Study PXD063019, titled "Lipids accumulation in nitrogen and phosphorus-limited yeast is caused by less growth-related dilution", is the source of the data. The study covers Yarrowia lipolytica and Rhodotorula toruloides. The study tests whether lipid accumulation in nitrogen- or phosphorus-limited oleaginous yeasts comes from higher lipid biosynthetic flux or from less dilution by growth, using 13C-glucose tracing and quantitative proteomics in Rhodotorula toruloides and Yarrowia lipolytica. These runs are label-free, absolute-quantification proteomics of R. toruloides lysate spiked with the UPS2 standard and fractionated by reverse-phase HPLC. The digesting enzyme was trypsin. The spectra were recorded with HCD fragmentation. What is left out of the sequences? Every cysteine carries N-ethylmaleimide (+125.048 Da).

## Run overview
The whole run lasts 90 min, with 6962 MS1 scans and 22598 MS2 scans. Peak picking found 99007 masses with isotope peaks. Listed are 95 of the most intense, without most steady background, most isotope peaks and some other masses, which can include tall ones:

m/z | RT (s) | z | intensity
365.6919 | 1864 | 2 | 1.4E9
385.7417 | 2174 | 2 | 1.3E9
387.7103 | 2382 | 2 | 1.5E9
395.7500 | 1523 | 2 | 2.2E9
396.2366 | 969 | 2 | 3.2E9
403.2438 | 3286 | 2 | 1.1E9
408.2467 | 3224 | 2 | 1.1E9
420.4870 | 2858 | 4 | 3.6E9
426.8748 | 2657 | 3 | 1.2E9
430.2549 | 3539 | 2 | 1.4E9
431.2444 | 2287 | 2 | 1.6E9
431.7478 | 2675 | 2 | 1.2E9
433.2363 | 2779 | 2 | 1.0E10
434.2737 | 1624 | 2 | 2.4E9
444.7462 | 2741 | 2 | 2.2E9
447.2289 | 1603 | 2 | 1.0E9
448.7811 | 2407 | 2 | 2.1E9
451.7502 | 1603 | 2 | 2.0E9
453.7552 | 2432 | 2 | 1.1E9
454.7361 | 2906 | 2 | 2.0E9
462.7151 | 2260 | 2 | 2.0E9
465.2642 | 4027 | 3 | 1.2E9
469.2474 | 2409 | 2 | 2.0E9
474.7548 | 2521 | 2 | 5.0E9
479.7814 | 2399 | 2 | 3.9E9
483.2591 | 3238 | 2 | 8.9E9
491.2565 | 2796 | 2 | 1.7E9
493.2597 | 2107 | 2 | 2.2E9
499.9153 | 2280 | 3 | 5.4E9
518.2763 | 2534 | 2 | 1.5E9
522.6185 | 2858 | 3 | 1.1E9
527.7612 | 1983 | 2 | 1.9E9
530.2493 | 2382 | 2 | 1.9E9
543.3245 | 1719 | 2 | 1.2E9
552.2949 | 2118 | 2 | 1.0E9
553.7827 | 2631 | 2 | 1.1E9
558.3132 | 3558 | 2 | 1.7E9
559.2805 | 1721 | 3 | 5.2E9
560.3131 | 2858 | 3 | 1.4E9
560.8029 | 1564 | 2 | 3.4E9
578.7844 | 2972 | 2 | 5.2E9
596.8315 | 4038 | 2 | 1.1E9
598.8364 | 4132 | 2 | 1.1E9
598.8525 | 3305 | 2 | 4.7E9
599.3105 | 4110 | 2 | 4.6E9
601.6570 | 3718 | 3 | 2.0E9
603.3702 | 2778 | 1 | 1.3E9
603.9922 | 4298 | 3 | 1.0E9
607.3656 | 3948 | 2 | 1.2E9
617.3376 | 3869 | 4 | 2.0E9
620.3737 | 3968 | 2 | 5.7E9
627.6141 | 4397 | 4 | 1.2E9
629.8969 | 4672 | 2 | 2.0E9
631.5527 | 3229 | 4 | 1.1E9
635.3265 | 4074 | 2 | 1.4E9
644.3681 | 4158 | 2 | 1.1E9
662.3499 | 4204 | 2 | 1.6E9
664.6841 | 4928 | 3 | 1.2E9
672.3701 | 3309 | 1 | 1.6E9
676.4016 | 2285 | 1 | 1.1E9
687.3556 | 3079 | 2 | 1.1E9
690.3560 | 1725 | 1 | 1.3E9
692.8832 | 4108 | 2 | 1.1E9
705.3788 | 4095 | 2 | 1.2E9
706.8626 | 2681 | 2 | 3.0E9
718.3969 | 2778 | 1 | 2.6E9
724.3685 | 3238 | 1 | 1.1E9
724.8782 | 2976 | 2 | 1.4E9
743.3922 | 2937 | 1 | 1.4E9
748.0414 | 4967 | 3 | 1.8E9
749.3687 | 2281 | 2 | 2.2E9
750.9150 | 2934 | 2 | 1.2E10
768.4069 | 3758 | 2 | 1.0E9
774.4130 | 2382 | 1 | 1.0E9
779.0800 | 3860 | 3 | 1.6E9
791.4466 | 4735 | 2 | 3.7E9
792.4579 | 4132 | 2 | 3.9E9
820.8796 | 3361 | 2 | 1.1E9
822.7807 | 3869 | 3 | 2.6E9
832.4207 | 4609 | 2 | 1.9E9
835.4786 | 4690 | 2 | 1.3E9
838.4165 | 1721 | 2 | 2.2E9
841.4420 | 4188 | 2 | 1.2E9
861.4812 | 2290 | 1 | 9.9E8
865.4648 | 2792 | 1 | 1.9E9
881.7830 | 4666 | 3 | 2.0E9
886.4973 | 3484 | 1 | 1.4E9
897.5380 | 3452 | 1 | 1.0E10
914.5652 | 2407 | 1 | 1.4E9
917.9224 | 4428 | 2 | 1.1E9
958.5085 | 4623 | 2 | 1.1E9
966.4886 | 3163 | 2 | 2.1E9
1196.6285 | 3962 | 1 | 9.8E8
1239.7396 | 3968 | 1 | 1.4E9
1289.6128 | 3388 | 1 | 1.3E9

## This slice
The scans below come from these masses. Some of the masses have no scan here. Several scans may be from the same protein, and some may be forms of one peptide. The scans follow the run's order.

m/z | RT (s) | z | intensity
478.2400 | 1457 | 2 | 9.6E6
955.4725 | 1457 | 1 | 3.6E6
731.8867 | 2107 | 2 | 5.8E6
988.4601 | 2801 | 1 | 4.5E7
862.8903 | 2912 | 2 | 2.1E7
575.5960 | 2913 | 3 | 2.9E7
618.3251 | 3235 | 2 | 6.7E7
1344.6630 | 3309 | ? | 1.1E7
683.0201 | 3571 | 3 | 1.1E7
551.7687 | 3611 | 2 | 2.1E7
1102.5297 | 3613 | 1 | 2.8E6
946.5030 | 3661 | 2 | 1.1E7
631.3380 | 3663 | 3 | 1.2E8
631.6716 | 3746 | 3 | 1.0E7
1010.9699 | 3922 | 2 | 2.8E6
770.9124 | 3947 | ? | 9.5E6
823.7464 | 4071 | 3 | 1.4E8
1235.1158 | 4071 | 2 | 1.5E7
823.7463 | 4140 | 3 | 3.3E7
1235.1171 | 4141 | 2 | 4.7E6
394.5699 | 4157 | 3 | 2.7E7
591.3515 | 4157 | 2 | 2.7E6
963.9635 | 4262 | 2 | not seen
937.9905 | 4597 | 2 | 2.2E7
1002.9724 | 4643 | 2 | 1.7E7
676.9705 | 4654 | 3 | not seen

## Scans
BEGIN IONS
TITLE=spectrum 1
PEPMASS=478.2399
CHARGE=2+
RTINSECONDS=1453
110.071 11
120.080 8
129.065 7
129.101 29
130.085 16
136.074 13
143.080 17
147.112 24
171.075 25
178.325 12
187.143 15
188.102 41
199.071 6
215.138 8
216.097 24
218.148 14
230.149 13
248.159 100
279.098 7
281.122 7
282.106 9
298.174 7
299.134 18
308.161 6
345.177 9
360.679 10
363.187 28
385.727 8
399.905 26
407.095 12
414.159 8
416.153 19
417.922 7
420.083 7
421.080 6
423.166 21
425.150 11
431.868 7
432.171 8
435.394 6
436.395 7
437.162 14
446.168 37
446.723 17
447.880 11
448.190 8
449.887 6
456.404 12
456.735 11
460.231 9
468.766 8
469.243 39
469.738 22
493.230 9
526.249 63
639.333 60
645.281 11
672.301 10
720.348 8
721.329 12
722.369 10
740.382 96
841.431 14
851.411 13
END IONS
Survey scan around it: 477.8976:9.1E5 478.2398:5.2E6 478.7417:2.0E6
Ion assignments:
129.101: y1-H2O
130.085: y1-NH3
136.074: immonium Y
147.112: y1
187.143: int. TL-CO
188.102: a2
199.071: b2-NH3
215.138: int. TL
216.097: b2
230.149: y2-H2O
248.159: y2
279.098: int. YD
299.134: b3-H2O
345.177: y3-H2O
363.187: y3
493.230: int. TLYD
526.249: y4
639.333: y5
722.369: y6-H2O
740.382: y6
841.431: y7
First choice: NTTLYDTK (very high, 99%)

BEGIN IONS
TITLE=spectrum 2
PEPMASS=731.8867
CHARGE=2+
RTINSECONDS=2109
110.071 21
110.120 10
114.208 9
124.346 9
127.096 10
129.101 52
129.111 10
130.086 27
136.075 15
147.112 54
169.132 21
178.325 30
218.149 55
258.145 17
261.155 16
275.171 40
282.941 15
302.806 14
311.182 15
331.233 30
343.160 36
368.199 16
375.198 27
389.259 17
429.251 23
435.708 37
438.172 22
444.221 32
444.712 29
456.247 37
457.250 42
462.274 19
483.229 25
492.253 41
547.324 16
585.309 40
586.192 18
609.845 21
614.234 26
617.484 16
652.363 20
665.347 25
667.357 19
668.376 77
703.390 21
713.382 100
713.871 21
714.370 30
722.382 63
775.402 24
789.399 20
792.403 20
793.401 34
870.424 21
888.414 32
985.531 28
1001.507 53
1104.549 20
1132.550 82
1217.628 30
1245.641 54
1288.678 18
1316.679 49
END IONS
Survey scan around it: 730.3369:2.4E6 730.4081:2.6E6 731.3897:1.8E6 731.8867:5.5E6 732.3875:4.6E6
Ion assignments:
129.101: y1-H2O
129.111: a1
130.086: y1-NH3
147.112: y1
218.149: y2
311.182: b3-H2O
331.233: y3
429.251: int. IMLA
435.708: b8-H2O++
444.221: b4
444.712: b8++
462.274: y4
492.253: b9-H2O++
870.424: b8-H2O
888.414: b8
1001.507: b9
1104.549: a10
1132.550: b10
1217.628: y11-H2O
1245.641: b11
1288.678: y12-H2O
1316.679: b12
First choice: RATDQTQSIMLAK (very high, 99%)

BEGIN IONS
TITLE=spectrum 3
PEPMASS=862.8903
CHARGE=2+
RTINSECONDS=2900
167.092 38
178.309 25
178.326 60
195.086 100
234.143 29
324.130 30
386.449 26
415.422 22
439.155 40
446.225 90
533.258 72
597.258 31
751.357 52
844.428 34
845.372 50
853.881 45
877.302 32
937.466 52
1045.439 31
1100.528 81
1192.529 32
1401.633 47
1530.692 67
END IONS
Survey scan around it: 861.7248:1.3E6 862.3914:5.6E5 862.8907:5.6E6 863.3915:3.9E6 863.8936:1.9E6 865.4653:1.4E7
Ion assignments:
167.092: a2
195.086: b2
234.143: y2
324.130: b3
439.155: b4
446.225: y4
533.258: y5
751.357: y7
853.881: p-H2O++
937.466: y9
1045.439: b10
1100.528: y10
1192.529: b11
1401.633: y13
1530.692: y14
First choice: GHEDSVYSVAFSPDSK (very high, 99%)

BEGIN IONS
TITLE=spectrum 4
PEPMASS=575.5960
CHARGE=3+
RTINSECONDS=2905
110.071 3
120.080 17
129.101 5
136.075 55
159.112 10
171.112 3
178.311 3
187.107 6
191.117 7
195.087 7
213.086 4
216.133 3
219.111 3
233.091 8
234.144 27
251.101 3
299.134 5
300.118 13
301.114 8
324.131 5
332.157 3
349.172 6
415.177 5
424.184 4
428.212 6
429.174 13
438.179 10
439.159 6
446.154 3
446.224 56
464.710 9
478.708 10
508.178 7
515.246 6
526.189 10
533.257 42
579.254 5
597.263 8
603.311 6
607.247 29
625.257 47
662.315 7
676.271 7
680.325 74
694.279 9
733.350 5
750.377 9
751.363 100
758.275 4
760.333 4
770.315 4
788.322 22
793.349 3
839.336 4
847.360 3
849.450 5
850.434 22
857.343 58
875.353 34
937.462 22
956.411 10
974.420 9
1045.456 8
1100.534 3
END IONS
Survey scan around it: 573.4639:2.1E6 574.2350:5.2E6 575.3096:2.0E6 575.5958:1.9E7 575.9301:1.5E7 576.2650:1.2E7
Same neutral mass as scan 3, at another charge and at about the same time. Recurring here: that scan's b4, b10, y2, y4, y5, y7, y9 and y10.
Ion assignments:
110.071: immonium H
120.080: immonium F
129.101: y1-H2O
136.075: immonium Y
159.112: int. SV-CO
171.112: int. VA
187.107: int. SV
191.117: int. AF-CO
195.087: b2
213.086: int. PD
216.133: y2-H2O
219.111: int. AF
233.091: int. YS-H2O
234.144: y2
251.101: int. YS
300.118: int. SPD
324.131: b3
332.157: y6-NH3++
349.172: y3
428.212: y4-H2O
429.174: b8-H2O++
438.179: b8++
439.159: b4
446.224: y4
478.708: b9-H2O++
508.178: b5-H2O
515.246: y5-H2O
526.189: b5
533.257: y5
597.263: a6
607.247: b6-H2O
625.257: b6
662.315: y6-H2O
680.325: y6
733.350: y7-H2O
751.363: y7
770.315: b7-H2O
788.322: b7
847.360: a8
850.434: y8
857.343: b8-H2O
875.353: b8
937.462: y9
956.411: b9-H2O
974.420: b9
1045.456: b10
1100.534: y10
First choice: GHEDSVYSVAFSPDSK (very high, 99%)
Another precursor seems to contribute: DGQVFLDEAR/2 at m/z 575.28, with b3 301.114, y5 603.311, y6 750.377, y7 849.450

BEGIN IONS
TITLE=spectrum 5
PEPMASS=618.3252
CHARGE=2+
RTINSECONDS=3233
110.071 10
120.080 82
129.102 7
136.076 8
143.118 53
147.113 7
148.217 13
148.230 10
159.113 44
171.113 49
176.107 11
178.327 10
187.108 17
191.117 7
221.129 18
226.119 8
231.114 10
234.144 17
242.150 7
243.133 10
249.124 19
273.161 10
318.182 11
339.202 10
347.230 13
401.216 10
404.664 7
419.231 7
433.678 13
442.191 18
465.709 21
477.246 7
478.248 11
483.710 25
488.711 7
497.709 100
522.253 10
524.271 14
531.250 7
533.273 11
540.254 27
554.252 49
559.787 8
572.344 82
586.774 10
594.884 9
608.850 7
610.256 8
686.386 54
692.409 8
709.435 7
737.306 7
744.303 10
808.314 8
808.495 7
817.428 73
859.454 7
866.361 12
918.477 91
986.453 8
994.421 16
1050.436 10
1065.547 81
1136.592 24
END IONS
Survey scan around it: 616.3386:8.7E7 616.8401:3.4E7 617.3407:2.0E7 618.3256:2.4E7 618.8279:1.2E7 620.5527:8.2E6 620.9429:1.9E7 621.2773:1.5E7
Ion assignments:
120.080: immonium F
129.102: y1-H2O
143.118: a2
147.113: y1
171.113: b2
221.129: int. FT-CO
226.119: int. PQ
231.114: int. FT-H2O
234.144: y2
242.150: int. QL
249.124: int. FT
318.182: b3
339.202: int. PQL
347.230: y3
401.216: b4-H2O
419.231: b4
524.271: y9-H2O++
533.273: y9++
559.787: y10-H2O++
572.344: y5
686.386: y6
817.428: y7
918.477: y8
1065.547: y9
1136.592: y10
First choice: VAFTMNPQLSK (very high, 99%)

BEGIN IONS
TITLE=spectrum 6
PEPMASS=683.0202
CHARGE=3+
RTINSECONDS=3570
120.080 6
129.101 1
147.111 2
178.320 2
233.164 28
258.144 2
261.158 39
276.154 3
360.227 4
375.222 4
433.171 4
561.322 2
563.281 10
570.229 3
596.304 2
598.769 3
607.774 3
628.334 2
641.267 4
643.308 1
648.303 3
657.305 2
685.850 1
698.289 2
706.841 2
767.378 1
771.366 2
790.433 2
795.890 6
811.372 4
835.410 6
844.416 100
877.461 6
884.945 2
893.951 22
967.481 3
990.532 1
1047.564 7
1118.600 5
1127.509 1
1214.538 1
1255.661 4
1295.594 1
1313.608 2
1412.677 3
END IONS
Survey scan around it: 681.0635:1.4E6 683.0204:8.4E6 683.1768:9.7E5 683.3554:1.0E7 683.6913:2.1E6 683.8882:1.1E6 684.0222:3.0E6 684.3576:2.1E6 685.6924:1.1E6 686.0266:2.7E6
Ion assignments:
120.080: immonium F
129.101: y1-H2O
147.111: y1
233.164: a2
258.144: y2-H2O
261.158: b2
276.154: y2
360.227: b3
375.222: y3
433.171: int. PGYD
561.322: y5
563.281: y16+++
570.229: int. PGYDH
596.304: y17+++
628.334: y12++
641.267: int. PGYDHA
685.850: y13++
767.378: y14++
790.433: y7
795.890: y15++
835.410: y16-H2O++
844.416: y16++
877.461: y8
884.945: y17-H2O++
893.951: y17++
967.481: y18++
1047.564: y10
1118.600: y11
1255.661: y12
First choice: LFVPGYDHAGISTQSVVEK (very high, 99%)

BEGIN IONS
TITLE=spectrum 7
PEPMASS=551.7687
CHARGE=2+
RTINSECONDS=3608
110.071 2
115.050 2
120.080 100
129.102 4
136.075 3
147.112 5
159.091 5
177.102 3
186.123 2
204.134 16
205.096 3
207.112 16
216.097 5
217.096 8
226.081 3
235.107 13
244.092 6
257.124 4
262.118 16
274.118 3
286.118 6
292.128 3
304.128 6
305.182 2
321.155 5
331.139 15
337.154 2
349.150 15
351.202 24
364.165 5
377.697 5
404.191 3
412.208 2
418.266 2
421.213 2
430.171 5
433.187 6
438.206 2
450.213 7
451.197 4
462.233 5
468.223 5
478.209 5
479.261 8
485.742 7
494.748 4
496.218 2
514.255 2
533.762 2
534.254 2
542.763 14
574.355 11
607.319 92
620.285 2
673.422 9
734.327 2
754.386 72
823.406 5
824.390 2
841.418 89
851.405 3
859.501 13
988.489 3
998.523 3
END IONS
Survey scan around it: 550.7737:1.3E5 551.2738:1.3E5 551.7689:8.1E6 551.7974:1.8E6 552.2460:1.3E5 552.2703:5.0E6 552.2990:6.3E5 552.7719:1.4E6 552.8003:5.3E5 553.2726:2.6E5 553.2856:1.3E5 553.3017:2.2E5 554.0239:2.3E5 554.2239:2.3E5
Ion assignments:
115.050: b2
120.080: immonium F
129.102: y1-H2O
147.112: y1
177.102: int. GF-CO
186.123: y2-H2O
204.134: y2
205.096: int. GF
207.112: int. FS-CO
217.096: int. FS-H2O
235.107: int. FS
257.124: int. GAQ
262.118: b3
274.118: int. GFS-H2O
292.128: int. GFS
321.155: a4
331.139: b4-H2O
349.150: b4
351.202: y3
377.697: y7++
404.191: int. FGAQ
412.208: y8-H2O++
421.213: y8++
462.233: y4-NH3
468.223: a5
478.209: b5-H2O
479.261: y4
485.742: y9-H2O++
494.748: y9++
496.218: b5
514.255: y10-H2O++
542.763: p-H2O++
607.319: y6
734.327: b8-H2O
754.386: y7
823.406: y8-H2O
824.390: y8-NH3
841.418: y8
988.489: y9
First choice: GGFSFGAQFGK (very high, 99%)
Another precursor seems to contribute: NEWVGVLTGK/2 at m/z 551.80, with b2 244.092, y3 305.182, y4 418.266, b3 430.171, y6 574.355, y7 673.422, y8 859.501

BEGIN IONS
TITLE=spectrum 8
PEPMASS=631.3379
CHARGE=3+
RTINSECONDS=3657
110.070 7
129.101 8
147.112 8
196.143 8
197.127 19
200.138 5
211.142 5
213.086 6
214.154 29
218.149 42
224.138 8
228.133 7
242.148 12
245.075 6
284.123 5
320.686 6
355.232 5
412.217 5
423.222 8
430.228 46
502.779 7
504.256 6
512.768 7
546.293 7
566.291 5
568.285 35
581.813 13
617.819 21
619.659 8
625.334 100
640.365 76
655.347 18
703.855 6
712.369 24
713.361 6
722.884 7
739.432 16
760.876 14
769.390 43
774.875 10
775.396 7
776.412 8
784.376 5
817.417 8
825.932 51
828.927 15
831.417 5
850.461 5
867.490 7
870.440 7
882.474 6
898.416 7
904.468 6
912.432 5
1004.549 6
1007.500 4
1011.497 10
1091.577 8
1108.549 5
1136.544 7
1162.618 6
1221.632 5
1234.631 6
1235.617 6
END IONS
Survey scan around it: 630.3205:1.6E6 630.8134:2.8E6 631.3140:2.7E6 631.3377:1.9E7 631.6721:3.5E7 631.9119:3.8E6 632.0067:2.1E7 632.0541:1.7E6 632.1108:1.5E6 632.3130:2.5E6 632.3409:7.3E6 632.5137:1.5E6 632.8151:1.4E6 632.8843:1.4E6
Ion assignments:
110.070: immonium H
129.101: y1-H2O
147.112: y1
197.127: int. VP
200.138: y2-H2O
211.142: int. PL
213.086: int. PD
214.154: a2
218.149: y2
224.138: b2-H2O
228.133: int. LN
242.148: b2
284.123: int. PDA
320.686: y6++
355.232: b3
412.217: y4-H2O
423.222: int. PLPD
430.228: y4
502.779: y9++
504.256: b9-H2O++
546.293: y10++
566.291: b5-NH3
568.285: b10-H2O++
581.813: y11++
617.819: b11-H2O++
625.334: p-H2O+++
640.365: y6
655.347: y12++
703.855: y13-NH3++
712.369: y13++
713.361: b6-NH3
722.884: b13-H2O++
739.432: y7
760.876: y14-NH3++
769.390: y14++
817.417: y15-NH3++
825.932: y15++
828.927: b15-H2O++
850.461: y8-NH3
867.490: y8
870.440: b8-H2O
882.474: y16++
1004.549: y9
1007.500: b9-H2O
1091.577: y10
1136.544: b10-NH3
1162.618: y11
1234.631: b11-H2O
1235.617: b11-NH3
First choice: QLLNNFASHQVPLPDAK (very high, 99%)

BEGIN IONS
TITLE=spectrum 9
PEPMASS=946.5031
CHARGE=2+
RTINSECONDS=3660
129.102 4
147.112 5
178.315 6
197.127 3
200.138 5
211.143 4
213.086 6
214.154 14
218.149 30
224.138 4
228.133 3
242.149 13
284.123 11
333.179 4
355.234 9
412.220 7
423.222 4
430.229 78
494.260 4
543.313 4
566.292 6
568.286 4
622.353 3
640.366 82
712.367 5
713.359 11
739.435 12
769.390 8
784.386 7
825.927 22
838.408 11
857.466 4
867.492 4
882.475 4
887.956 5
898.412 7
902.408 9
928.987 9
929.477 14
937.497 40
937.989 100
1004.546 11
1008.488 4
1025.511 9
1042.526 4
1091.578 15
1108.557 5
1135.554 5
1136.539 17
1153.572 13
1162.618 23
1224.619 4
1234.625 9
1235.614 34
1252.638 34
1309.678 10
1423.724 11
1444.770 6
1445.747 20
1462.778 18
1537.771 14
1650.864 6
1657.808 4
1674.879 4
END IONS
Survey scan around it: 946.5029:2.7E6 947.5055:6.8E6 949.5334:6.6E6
The same neutral mass as scan 8, in a different charge state and at about the same time. The peaks in common include scan 8's y8, y9, y10, y11, y13++, y14++, y15++ and y16++.
Ion assignments:
129.102: y1-H2O
147.112: y1
197.127: int. VP
200.138: y2-H2O
211.143: int. PL
213.086: int. PD
214.154: a2
218.149: y2
224.138: b2-H2O
228.133: int. LN
242.149: b2
284.123: int. PDA
333.179: y3
355.234: b3
412.220: y4-H2O
423.222: int. PLPD
430.229: y4
494.260: y9-NH3++
543.313: y5
566.292: b5-NH3
568.286: b10-H2O++
622.353: y6-H2O
640.366: y6
712.367: y13++
713.359: b6-NH3
739.435: y7
769.390: y14++
825.927: y15++
867.492: y8
882.475: y16++
937.497: p-H2O++
937.989: p-NH3++
1004.546: y9
1008.488: b9-NH3
1025.511: b9
1091.578: y10
1135.554: b10-H2O
1136.539: b10-NH3
1153.572: b10
1162.618: y11
1234.625: b11-H2O
1235.614: b11-NH3
1252.638: b11
1309.678: y12
1423.724: y13
1444.770: b13-H2O
1445.747: b13-NH3
1462.778: b13
1537.771: y14
1650.864: y15
First choice: QLLNNFASHQVPLPDAK (very high, 99%)

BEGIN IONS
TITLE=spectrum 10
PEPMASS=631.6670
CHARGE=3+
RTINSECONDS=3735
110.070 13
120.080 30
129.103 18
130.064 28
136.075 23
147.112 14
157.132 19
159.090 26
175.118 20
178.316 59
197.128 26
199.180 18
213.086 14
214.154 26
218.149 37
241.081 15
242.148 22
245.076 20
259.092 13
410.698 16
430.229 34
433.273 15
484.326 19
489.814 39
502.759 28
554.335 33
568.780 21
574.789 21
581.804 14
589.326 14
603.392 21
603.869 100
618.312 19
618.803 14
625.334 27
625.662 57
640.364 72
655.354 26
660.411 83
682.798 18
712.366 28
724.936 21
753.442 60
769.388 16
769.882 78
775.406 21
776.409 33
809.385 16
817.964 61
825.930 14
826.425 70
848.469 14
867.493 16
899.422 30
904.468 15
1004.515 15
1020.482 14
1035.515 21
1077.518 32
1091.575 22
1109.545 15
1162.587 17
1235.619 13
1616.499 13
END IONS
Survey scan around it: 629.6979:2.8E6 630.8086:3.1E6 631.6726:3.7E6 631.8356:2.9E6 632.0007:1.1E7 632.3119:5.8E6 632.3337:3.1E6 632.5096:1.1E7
Relative to scan 8, the neutral mass is about 0.99 Da heavier. Shared peaks include that scan's y2, y4, y6, y8, y10, y11++, y12++ and y13++. Shifted by that mass, divided by the ion's charge: that scan's y14++ to 769.882, y15++ to 826.425.
Ion assignments:
110.070: immonium H
120.080: immonium F
129.103: y1-H2O
147.112: y1
214.154: a2
218.149: y2
242.148: b2
430.229: y4
568.780: b10-H2O++
581.804: y11++
618.312: b11-H2O++
618.803: b11-NH3++
625.662: p-H2O+++
640.364: y6
655.354: y12++
712.366: y13++
769.882: y14++
826.425: y15++
867.493: y8
1091.575: y10
1235.619: b11-H2O
First choice: QLLN[Deamidated]NFASHQVPLPDAK (moderate, 80%); else QLLNN[Deamidated]FASHQVPLPDAK (very low, 10%)

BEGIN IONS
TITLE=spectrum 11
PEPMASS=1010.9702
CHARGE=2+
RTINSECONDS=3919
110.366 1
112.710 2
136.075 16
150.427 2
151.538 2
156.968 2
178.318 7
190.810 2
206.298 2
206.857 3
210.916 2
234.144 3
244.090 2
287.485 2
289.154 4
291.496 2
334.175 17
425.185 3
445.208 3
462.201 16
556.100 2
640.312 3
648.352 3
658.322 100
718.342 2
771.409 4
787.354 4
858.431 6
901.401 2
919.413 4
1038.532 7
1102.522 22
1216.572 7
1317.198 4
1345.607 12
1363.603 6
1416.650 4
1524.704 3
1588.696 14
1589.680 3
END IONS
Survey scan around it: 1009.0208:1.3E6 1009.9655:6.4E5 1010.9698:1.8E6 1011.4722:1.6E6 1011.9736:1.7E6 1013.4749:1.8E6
Ion assignments:
136.075: immonium Y
234.144: y2
244.090: int. EN
334.175: b3
425.185: int. PVC
445.208: int. PM[Oxidation]SI
462.201: y3
640.312: y5-H2O
658.322: y5
771.409: y6
787.354: b8-H2O
858.431: y7
901.401: b9-H2O
919.413: b9
1038.532: y9-CH4SO
1102.522: y9
1216.572: y10
1345.607: y11
1363.603: b13
1416.650: y12
1524.704: y14-CH4SO
1588.696: y14
First choice: GLYVGDAENPM[Oxidation]SIPVCSK (very high, 99%)

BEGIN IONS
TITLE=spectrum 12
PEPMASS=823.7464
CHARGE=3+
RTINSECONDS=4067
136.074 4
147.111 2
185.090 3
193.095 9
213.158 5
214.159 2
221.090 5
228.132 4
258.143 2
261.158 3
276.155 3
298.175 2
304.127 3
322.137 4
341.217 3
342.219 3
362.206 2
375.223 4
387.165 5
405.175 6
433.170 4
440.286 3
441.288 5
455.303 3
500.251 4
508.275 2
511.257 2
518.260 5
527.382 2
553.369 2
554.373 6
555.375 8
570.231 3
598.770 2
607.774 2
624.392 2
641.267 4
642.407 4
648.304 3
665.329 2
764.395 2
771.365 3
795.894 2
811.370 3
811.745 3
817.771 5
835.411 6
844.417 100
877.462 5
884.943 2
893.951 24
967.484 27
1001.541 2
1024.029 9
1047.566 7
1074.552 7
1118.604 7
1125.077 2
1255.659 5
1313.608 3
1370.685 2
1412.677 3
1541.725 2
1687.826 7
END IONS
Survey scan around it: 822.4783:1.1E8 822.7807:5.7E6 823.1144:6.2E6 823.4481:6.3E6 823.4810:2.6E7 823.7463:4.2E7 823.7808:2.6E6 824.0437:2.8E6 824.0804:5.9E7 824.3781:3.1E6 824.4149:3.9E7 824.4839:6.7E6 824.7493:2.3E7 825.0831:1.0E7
Against scan 6, this peptide measures about 422.18 Da heavier. Recurring here: scan 6's y8, y10, y11, y12, y15++, y16++, y17++ and y18++.
Ion assignments:
136.074: immonium Y
147.111: y1
193.095: a2
221.090: b2
258.143: y2-H2O
261.158: int. LF
276.155: y2
304.127: b3-H2O
322.137: b3
362.206: int. TLF
375.223: y3
405.175: b4-H2O
433.170: int. PGYD
518.260: b5-H2O
570.231: int. PGYDH
641.267: int. PGYDHA
665.329: b6-H2O
764.395: b7-H2O
795.894: y15++
835.411: y16-H2O++
844.417: y16++
877.462: y8
884.943: y17-H2O++
893.951: y17++
967.484: y18++
1024.029: y19++
1047.566: y10
1074.552: y20++
1118.604: y11
1125.077: y21++
1255.659: y12
1370.685: y13
1687.826: y16
First choice: GYTTLFVPGYDHAGISTQSVVEK (very high, 99%)

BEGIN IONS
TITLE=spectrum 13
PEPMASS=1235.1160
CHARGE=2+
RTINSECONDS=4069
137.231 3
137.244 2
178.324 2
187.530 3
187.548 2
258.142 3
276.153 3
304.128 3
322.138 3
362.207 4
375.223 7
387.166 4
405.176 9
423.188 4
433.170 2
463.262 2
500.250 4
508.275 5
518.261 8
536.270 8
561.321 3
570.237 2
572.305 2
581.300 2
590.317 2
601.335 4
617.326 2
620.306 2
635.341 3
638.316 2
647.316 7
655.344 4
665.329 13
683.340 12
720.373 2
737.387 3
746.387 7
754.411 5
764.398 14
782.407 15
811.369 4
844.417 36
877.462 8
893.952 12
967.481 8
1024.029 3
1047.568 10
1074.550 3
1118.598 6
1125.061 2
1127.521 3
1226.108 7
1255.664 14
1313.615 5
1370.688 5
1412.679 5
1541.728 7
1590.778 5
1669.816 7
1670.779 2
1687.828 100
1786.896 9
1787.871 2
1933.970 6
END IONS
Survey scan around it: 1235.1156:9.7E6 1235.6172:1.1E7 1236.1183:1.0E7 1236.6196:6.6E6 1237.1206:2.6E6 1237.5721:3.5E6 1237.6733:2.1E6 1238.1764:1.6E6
Same neutral mass as scan 12, at another charge and at about the same time. Recurring here: that scan's y12, y13, y16, y16++, y17++, y18++, y19++ and y20++.
Ion assignments:
258.142: y2-H2O
276.153: y2
304.128: b3-H2O
322.138: b3
362.207: int. TLF
375.223: y3
405.176: b4-H2O
423.188: b4
433.170: int. PGYD
508.275: a5
518.261: b5-H2O
536.270: b5
561.321: y5
655.344: a6
665.329: b6-H2O
683.340: b6
754.411: a7
764.398: b7-H2O
782.407: b7
844.417: y16++
877.462: y8
893.952: y17++
967.481: y18++
1024.029: y19++
1047.568: y10
1074.550: y20++
1118.598: y11
1226.108: p-H2O++
1255.664: y12
1370.688: y13
1590.778: y15
1669.816: y16-H2O
1687.828: y16
1786.896: y17
1933.970: y18
First choice: GYTTLFVPGYDHAGISTQSVVEK (very high, 99%)

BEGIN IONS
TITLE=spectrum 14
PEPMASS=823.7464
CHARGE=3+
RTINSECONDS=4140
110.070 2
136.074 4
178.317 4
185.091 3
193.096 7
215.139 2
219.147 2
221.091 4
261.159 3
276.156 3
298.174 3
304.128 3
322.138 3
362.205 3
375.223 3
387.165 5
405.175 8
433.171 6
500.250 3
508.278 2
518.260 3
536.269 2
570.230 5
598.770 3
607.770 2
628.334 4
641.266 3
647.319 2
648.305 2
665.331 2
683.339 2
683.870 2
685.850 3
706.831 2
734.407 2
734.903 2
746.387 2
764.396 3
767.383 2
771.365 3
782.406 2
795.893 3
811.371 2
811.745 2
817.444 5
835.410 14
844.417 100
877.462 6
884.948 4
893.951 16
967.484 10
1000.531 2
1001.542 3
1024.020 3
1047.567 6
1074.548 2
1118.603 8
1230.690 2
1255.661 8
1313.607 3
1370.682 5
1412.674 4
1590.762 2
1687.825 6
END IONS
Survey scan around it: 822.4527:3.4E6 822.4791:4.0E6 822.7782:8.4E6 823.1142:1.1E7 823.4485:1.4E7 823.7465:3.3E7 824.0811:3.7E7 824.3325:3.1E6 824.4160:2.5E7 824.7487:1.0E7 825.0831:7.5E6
The same precursor as scan 12. The peaks in common include that scan's y13, y15++, y16, y16++, y17++, y18++, y19++ and y20++.
Ion assignments:
110.070: immonium H
136.074: immonium Y
193.096: a2
215.139: int. TL
221.091: b2
261.159: int. LF
276.156: y2
304.128: b3-H2O
322.138: b3
362.205: int. TLF
375.223: y3
405.175: b4-H2O
433.171: int. PGYD
508.278: a5
518.260: b5-H2O
536.269: b5
570.230: int. PGYDH
628.334: y12++
641.266: int. PGYDHA
665.331: b6-H2O
683.339: b6
685.850: y13++
764.396: b7-H2O
767.383: y14++
782.406: b7
795.893: y15++
835.410: y16-H2O++
844.417: y16++
877.462: y8
884.948: y17-H2O++
893.951: y17++
967.484: y18++
1024.020: y19++
1047.567: y10
1074.548: y20++
1118.603: y11
1255.661: y12
1370.682: y13
1590.762: y15
1687.825: y16
First choice: GYTTLFVPGYDHAGISTQSVVEK (very high, 99%)

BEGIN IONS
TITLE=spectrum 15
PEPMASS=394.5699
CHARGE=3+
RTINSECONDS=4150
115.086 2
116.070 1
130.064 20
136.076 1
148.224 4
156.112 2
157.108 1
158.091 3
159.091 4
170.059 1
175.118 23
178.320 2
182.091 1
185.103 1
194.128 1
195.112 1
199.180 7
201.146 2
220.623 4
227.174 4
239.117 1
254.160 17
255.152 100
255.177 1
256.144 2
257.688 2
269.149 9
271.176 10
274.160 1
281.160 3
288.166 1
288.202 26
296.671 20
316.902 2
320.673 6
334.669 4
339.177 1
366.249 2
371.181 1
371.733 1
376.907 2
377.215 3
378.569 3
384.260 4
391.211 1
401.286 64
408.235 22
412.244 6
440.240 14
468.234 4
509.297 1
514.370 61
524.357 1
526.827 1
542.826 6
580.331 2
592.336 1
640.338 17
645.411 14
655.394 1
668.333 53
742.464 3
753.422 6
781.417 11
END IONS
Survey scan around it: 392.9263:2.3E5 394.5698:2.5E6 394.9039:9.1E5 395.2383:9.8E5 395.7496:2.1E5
Ion assignments:
157.108: y1-H2O
158.091: y1-NH3
159.091: immonium W
175.118: y1
199.180: int. II-CO
201.146: y3++
220.623: b3++
227.174: int. II
254.160: b2
257.688: y4++
269.149: b4++
271.176: y2-NH3
288.202: y2
334.669: b5++
371.733: y6++
384.260: y3-NH3
391.211: b6++
401.286: y3
412.244: a3
440.240: b3
514.370: y4
542.826: y8++
640.338: a5
645.411: y5
668.333: b5
742.464: y6
753.422: a6
781.417: b6
First choice: PRWPMIILR (very high, 99%)

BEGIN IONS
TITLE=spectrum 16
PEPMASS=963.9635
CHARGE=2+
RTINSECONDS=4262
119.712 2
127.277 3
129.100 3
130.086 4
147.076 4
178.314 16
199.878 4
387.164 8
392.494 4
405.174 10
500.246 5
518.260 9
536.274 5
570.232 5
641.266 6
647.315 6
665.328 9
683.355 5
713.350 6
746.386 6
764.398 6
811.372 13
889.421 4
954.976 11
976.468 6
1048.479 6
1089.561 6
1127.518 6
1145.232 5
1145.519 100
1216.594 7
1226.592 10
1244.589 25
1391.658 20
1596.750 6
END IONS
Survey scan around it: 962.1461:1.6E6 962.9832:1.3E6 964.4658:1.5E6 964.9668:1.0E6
Compared with scan 14, this peptide measures about 542.30 Da lighter. Recurring here: scan 14's b5. Moved by the same mass: scan 14's y12 to 713.350 (y7 here), y15 to 1048.479 (y10 here), y16 to 1145.519 (y11 here).
Ion assignments:
147.076: y1
405.174: b4-H2O
518.260: b5-H2O
536.274: b5
570.232: int. PGYDH
641.266: int. PGYDHA
665.328: b6-H2O
713.350: y7
764.398: b7-H2O
811.372: y8-NH3
954.976: p-H2O++
1048.479: y10
1127.518: y11-H2O
1145.519: y11
1226.592: y12-H2O
1244.589: y12
1391.658: y13
First choice: GYTTLFVPGYDHAGISTQ (high, 90%)

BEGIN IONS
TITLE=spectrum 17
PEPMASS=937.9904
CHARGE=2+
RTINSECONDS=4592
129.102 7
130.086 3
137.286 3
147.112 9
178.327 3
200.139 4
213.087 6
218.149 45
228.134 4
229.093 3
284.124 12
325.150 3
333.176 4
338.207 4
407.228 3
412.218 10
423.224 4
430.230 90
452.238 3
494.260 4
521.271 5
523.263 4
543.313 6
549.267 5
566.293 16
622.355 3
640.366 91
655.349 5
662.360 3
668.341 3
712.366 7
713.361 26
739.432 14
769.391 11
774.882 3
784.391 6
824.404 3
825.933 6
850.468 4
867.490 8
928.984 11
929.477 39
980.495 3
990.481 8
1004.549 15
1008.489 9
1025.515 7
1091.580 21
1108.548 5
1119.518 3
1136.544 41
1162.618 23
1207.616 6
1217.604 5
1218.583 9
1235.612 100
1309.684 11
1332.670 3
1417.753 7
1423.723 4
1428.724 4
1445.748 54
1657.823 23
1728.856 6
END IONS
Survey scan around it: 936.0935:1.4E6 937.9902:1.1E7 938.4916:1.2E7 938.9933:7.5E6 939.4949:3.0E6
Against scan 9, this peptide measures about 17.03 Da lighter. The peaks in common include that scan's y9, y10, y11, y12, y13, y13++, y14++ and y15++. Shifted by that mass: scan 9's b3 to 338.207, b9 to 1008.489, b10 to 1136.544, b11 to 1235.612, b13 to 1445.748.
Ion assignments:
129.102: y1-H2O
130.086: y1-NH3
147.112: y1
200.139: y2-H2O
213.087: int. PD
218.149: y2
228.134: int. LN
229.093: int. NN
284.124: int. PDA
333.176: y3
338.207: b3
412.218: y4-H2O
423.224: int. PLPD
430.230: y4
494.260: y9-NH3++
543.313: y5
549.267: b5-NH3
566.293: b5
622.355: y6-H2O
640.366: y6
655.349: y12++
712.366: y13++
713.361: b6
739.432: y7
769.391: y14++
784.391: b7
825.933: y15++
850.468: y8-NH3
867.490: y8
928.984: p-H2O++
929.477: p-NH3++
980.495: a9
990.481: b9-H2O
1004.549: y9
1008.489: b9
1091.580: y10
1108.548: a10
1119.518: b10-NH3
1136.544: b10
1162.618: y11
1207.616: a11
1217.604: b11-H2O
1218.583: b11-NH3
1235.612: b11
1309.684: y12
1332.670: b12
1417.753: a13
1423.723: y13
1428.724: b13-NH3
1445.748: b13
1657.823: b15
1728.856: b16
First choice: [Gln->pyro-Glu]-QLLNNFASHQVPLPDAK (very high, 99%)

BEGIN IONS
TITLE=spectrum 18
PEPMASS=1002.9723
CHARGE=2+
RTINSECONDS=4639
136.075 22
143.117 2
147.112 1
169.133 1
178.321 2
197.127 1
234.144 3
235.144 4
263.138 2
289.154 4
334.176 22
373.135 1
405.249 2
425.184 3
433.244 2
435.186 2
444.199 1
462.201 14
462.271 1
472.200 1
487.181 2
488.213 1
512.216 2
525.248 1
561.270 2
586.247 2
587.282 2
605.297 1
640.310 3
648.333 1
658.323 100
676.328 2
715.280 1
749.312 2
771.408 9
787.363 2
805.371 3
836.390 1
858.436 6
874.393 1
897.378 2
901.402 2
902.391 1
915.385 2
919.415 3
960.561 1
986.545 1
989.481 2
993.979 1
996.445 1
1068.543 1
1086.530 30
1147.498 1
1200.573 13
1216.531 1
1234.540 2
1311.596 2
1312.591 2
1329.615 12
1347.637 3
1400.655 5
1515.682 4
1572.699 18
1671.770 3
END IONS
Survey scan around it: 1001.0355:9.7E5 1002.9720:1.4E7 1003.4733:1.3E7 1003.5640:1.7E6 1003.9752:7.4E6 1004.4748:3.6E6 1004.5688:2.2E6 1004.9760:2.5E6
Relative to scan 11, this peptide measures about 16.00 Da lighter. Recurring here: scan 11's b3, b9, y2, y3, y5, y6 and y7. Shifted by that mass: scan 11's y9 to 1086.530, y10 to 1200.573, y11 to 1329.615, y12 to 1400.655, y14 to 1572.699.
Ion assignments:
136.075: immonium Y
143.117: a2
147.112: y1
169.133: int. PV-CO
197.127: int. PV
234.144: y2
235.144: int. YV-CO
263.138: int. YV
334.176: b3
373.135: int. GDAE
405.249: a4
425.184: int. PVC
433.244: b4
435.186: int. YVGD
462.201: y3
512.216: int. PVCS
561.270: y4
587.282: b6-H2O
605.297: b6
640.310: y5-H2O
648.333: a7
658.323: y5
676.328: b7
771.408: y6
787.363: b8-H2O
805.371: b8
836.390: y15++
858.436: y7
901.402: b9-H2O
902.391: b9-NH3
919.415: b9
989.481: y8
1086.530: y9
1147.498: b11
1200.573: y10
1216.531: b12-H2O
1234.540: b12
1311.596: y11-H2O
1312.591: y11-NH3
1329.615: y11
1400.655: y12
1515.682: y13
1572.699: y14
1671.770: y15
First choice: GLYVGDAENPMSIPVCSK (very high, 99%)

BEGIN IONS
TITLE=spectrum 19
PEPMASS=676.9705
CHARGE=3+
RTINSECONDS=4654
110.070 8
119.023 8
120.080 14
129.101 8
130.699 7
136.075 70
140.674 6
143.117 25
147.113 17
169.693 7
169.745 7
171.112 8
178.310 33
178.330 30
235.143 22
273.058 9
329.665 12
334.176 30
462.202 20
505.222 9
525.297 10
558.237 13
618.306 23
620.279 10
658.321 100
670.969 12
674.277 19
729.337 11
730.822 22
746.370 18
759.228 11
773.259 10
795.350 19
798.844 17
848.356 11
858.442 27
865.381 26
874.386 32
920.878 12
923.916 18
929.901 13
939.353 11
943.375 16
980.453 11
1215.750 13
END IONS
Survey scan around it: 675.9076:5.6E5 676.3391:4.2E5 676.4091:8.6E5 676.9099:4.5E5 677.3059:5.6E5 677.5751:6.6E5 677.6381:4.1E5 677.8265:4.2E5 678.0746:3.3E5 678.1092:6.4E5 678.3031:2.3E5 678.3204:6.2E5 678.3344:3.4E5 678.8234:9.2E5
Ion assignments:
129.101: y1-H2O
136.075: immonium Y
143.117: a2
147.113: y1
171.112: b2
329.665: y5++
334.176: b3
462.202: y3
658.321: y5
670.969: p-H2O+++
858.442: y7
929.901: y16++
943.375: b9
First choice: GLYVGDAENPMSIPVCSK + an aluminium ion in place of three protons (+23.958 Da) (site open) (low, 40%)

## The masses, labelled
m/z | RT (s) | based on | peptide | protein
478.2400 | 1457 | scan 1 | NTTLYDTK | WD40-repeat-containing domain protein (A0A2S9ZVW7)
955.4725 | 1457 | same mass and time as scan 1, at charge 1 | NTTLYDTK | WD40-repeat-containing domain protein (A0A2S9ZVW7)
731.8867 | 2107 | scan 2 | RATDQTQSIMLAK | Valine--tRNA ligase, mitochondrial (A0A2T0A3L0)
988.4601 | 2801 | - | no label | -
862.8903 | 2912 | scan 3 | GHEDSVYSVAFSPDSK | WD40-repeat-containing domain protein (A0A2S9ZVW7)
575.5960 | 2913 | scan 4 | GHEDSVYSVAFSPDSK | WD40-repeat-containing domain protein (A0A2S9ZVW7)
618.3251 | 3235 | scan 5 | VAFTMNPQLSK | Valine--tRNA ligase, mitochondrial (A0A2T0A3L0)
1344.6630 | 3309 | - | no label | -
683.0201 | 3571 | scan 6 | LFVPGYDHAGISTQSVVEK | Valine--tRNA ligase, mitochondrial (A0A2T0A3L0)
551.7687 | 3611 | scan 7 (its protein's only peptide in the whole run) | GGFSFGAQFGK | BY PROTMAP: gi|472582241|gb|EMS19937.1| RanBP1 domain containing protein [Rhodosporidium toruloides NP11] gi|647399656|emb|CDR44554.1| RHTO0S09e06150g1_1 [Rhodosporidium toruloides] (A0A0K3CLA5) (rests on one peptide)
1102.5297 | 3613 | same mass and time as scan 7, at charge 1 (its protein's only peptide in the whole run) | GGFSFGAQFGK | BY PROTMAP: gi|472582241|gb|EMS19937.1| RanBP1 domain containing protein [Rhodosporidium toruloides NP11] gi|647399656|emb|CDR44554.1| RHTO0S09e06150g1_1 [Rhodosporidium toruloides] (A0A0K3CLA5) (rests on one peptide)
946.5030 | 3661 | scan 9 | QLLNNFASHQVPLPDAK | BY PROTMAP: gi|647398297|emb|CDR42071.1| RHTO0S06e09450g1_1 [Rhodosporidium toruloides] (A0A0K3CBI4)
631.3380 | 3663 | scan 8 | QLLNNFASHQVPLPDAK | BY PROTMAP: gi|647398297|emb|CDR42071.1| RHTO0S06e09450g1_1 [Rhodosporidium toruloides] (A0A0K3CBI4)
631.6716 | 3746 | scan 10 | QLLN[Deamidated]NFASHQVPLPDAK (uncertain) | BY PROTMAP: gi|647398297|emb|CDR42071.1| RHTO0S06e09450g1_1 [Rhodosporidium toruloides] (A0A0K3CBI4)
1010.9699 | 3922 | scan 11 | GLYVGDAENPM[Oxidation]SIPVCSK | Valine--tRNA ligase, mitochondrial (A0A2T0A3L0)
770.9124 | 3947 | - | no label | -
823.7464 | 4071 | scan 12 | GYTTLFVPGYDHAGISTQSVVEK | Valine--tRNA ligase, mitochondrial (A0A2T0A3L0)
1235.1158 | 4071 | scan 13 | GYTTLFVPGYDHAGISTQSVVEK | Valine--tRNA ligase, mitochondrial (A0A2T0A3L0)
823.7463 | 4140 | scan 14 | GYTTLFVPGYDHAGISTQSVVEK | Valine--tRNA ligase, mitochondrial (A0A2T0A3L0)
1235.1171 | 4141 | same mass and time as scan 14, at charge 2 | GYTTLFVPGYDHAGISTQSVVEK | Valine--tRNA ligase, mitochondrial (A0A2T0A3L0)
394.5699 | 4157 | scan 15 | PRWPMIILR | BY PROTMAP: gi|647398297|emb|CDR42071.1| RHTO0S06e09450g1_1 [Rhodosporidium toruloides] (A0A0K3CBI4)
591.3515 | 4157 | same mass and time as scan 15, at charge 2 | PRWPMIILR | BY PROTMAP: gi|647398297|emb|CDR42071.1| RHTO0S06e09450g1_1 [Rhodosporidium toruloides] (A0A0K3CBI4)
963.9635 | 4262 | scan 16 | GYTTLFVPGYDHAGISTQ | Valine--tRNA ligase, mitochondrial (A0A2T0A3L0)
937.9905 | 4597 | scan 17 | [Gln->pyro-Glu]-QLLNNFASHQVPLPDAK | BY PROTMAP: gi|647398297|emb|CDR42071.1| RHTO0S06e09450g1_1 [Rhodosporidium toruloides] (A0A0K3CBI4)
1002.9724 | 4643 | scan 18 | GLYVGDAENPMSIPVCSK | Valine--tRNA ligase, mitochondrial (A0A2T0A3L0)
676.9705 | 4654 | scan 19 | GLYVGDAENPMSIPVCSK, carrying an aluminium ion in place of three protons (+23.958 Da) at an undetermined site (only a guess) | Valine--tRNA ligase, mitochondrial (A0A2T0A3L0), if the peptide is right

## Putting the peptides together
- Scans 1, 3 and 4: 2 peptides of WD40-repeat-containing domain protein (AAT19DRAFT_11894, A0A2S9ZVW7). These scans cover residues 370-377 and 529-544 of its 669 residues.
- Scans 2, 5, 6, 11, 12, 13, 14, 16 and 18: 6 peptides of Valine--tRNA ligase, mitochondrial (AAT19DRAFT_16528, A0A2T0A3L0). These scans cover residues 238-260, 309-319, 516-533 and 943-955 of its 1129 residues. Scan 19 may belong here too.
- Scans 8, 9, 10, 15 and 17: 2 peptides of BY PROTMAP: gi|647398297|emb|CDR42071.1| RHTO0S06e09450g1_1 [Rhodosporidium toruloides] (FGENESH: predicted gene_3.560, A0A0K3CBI4). These scans cover residues 329-337 and 352-368 of its 866 residues.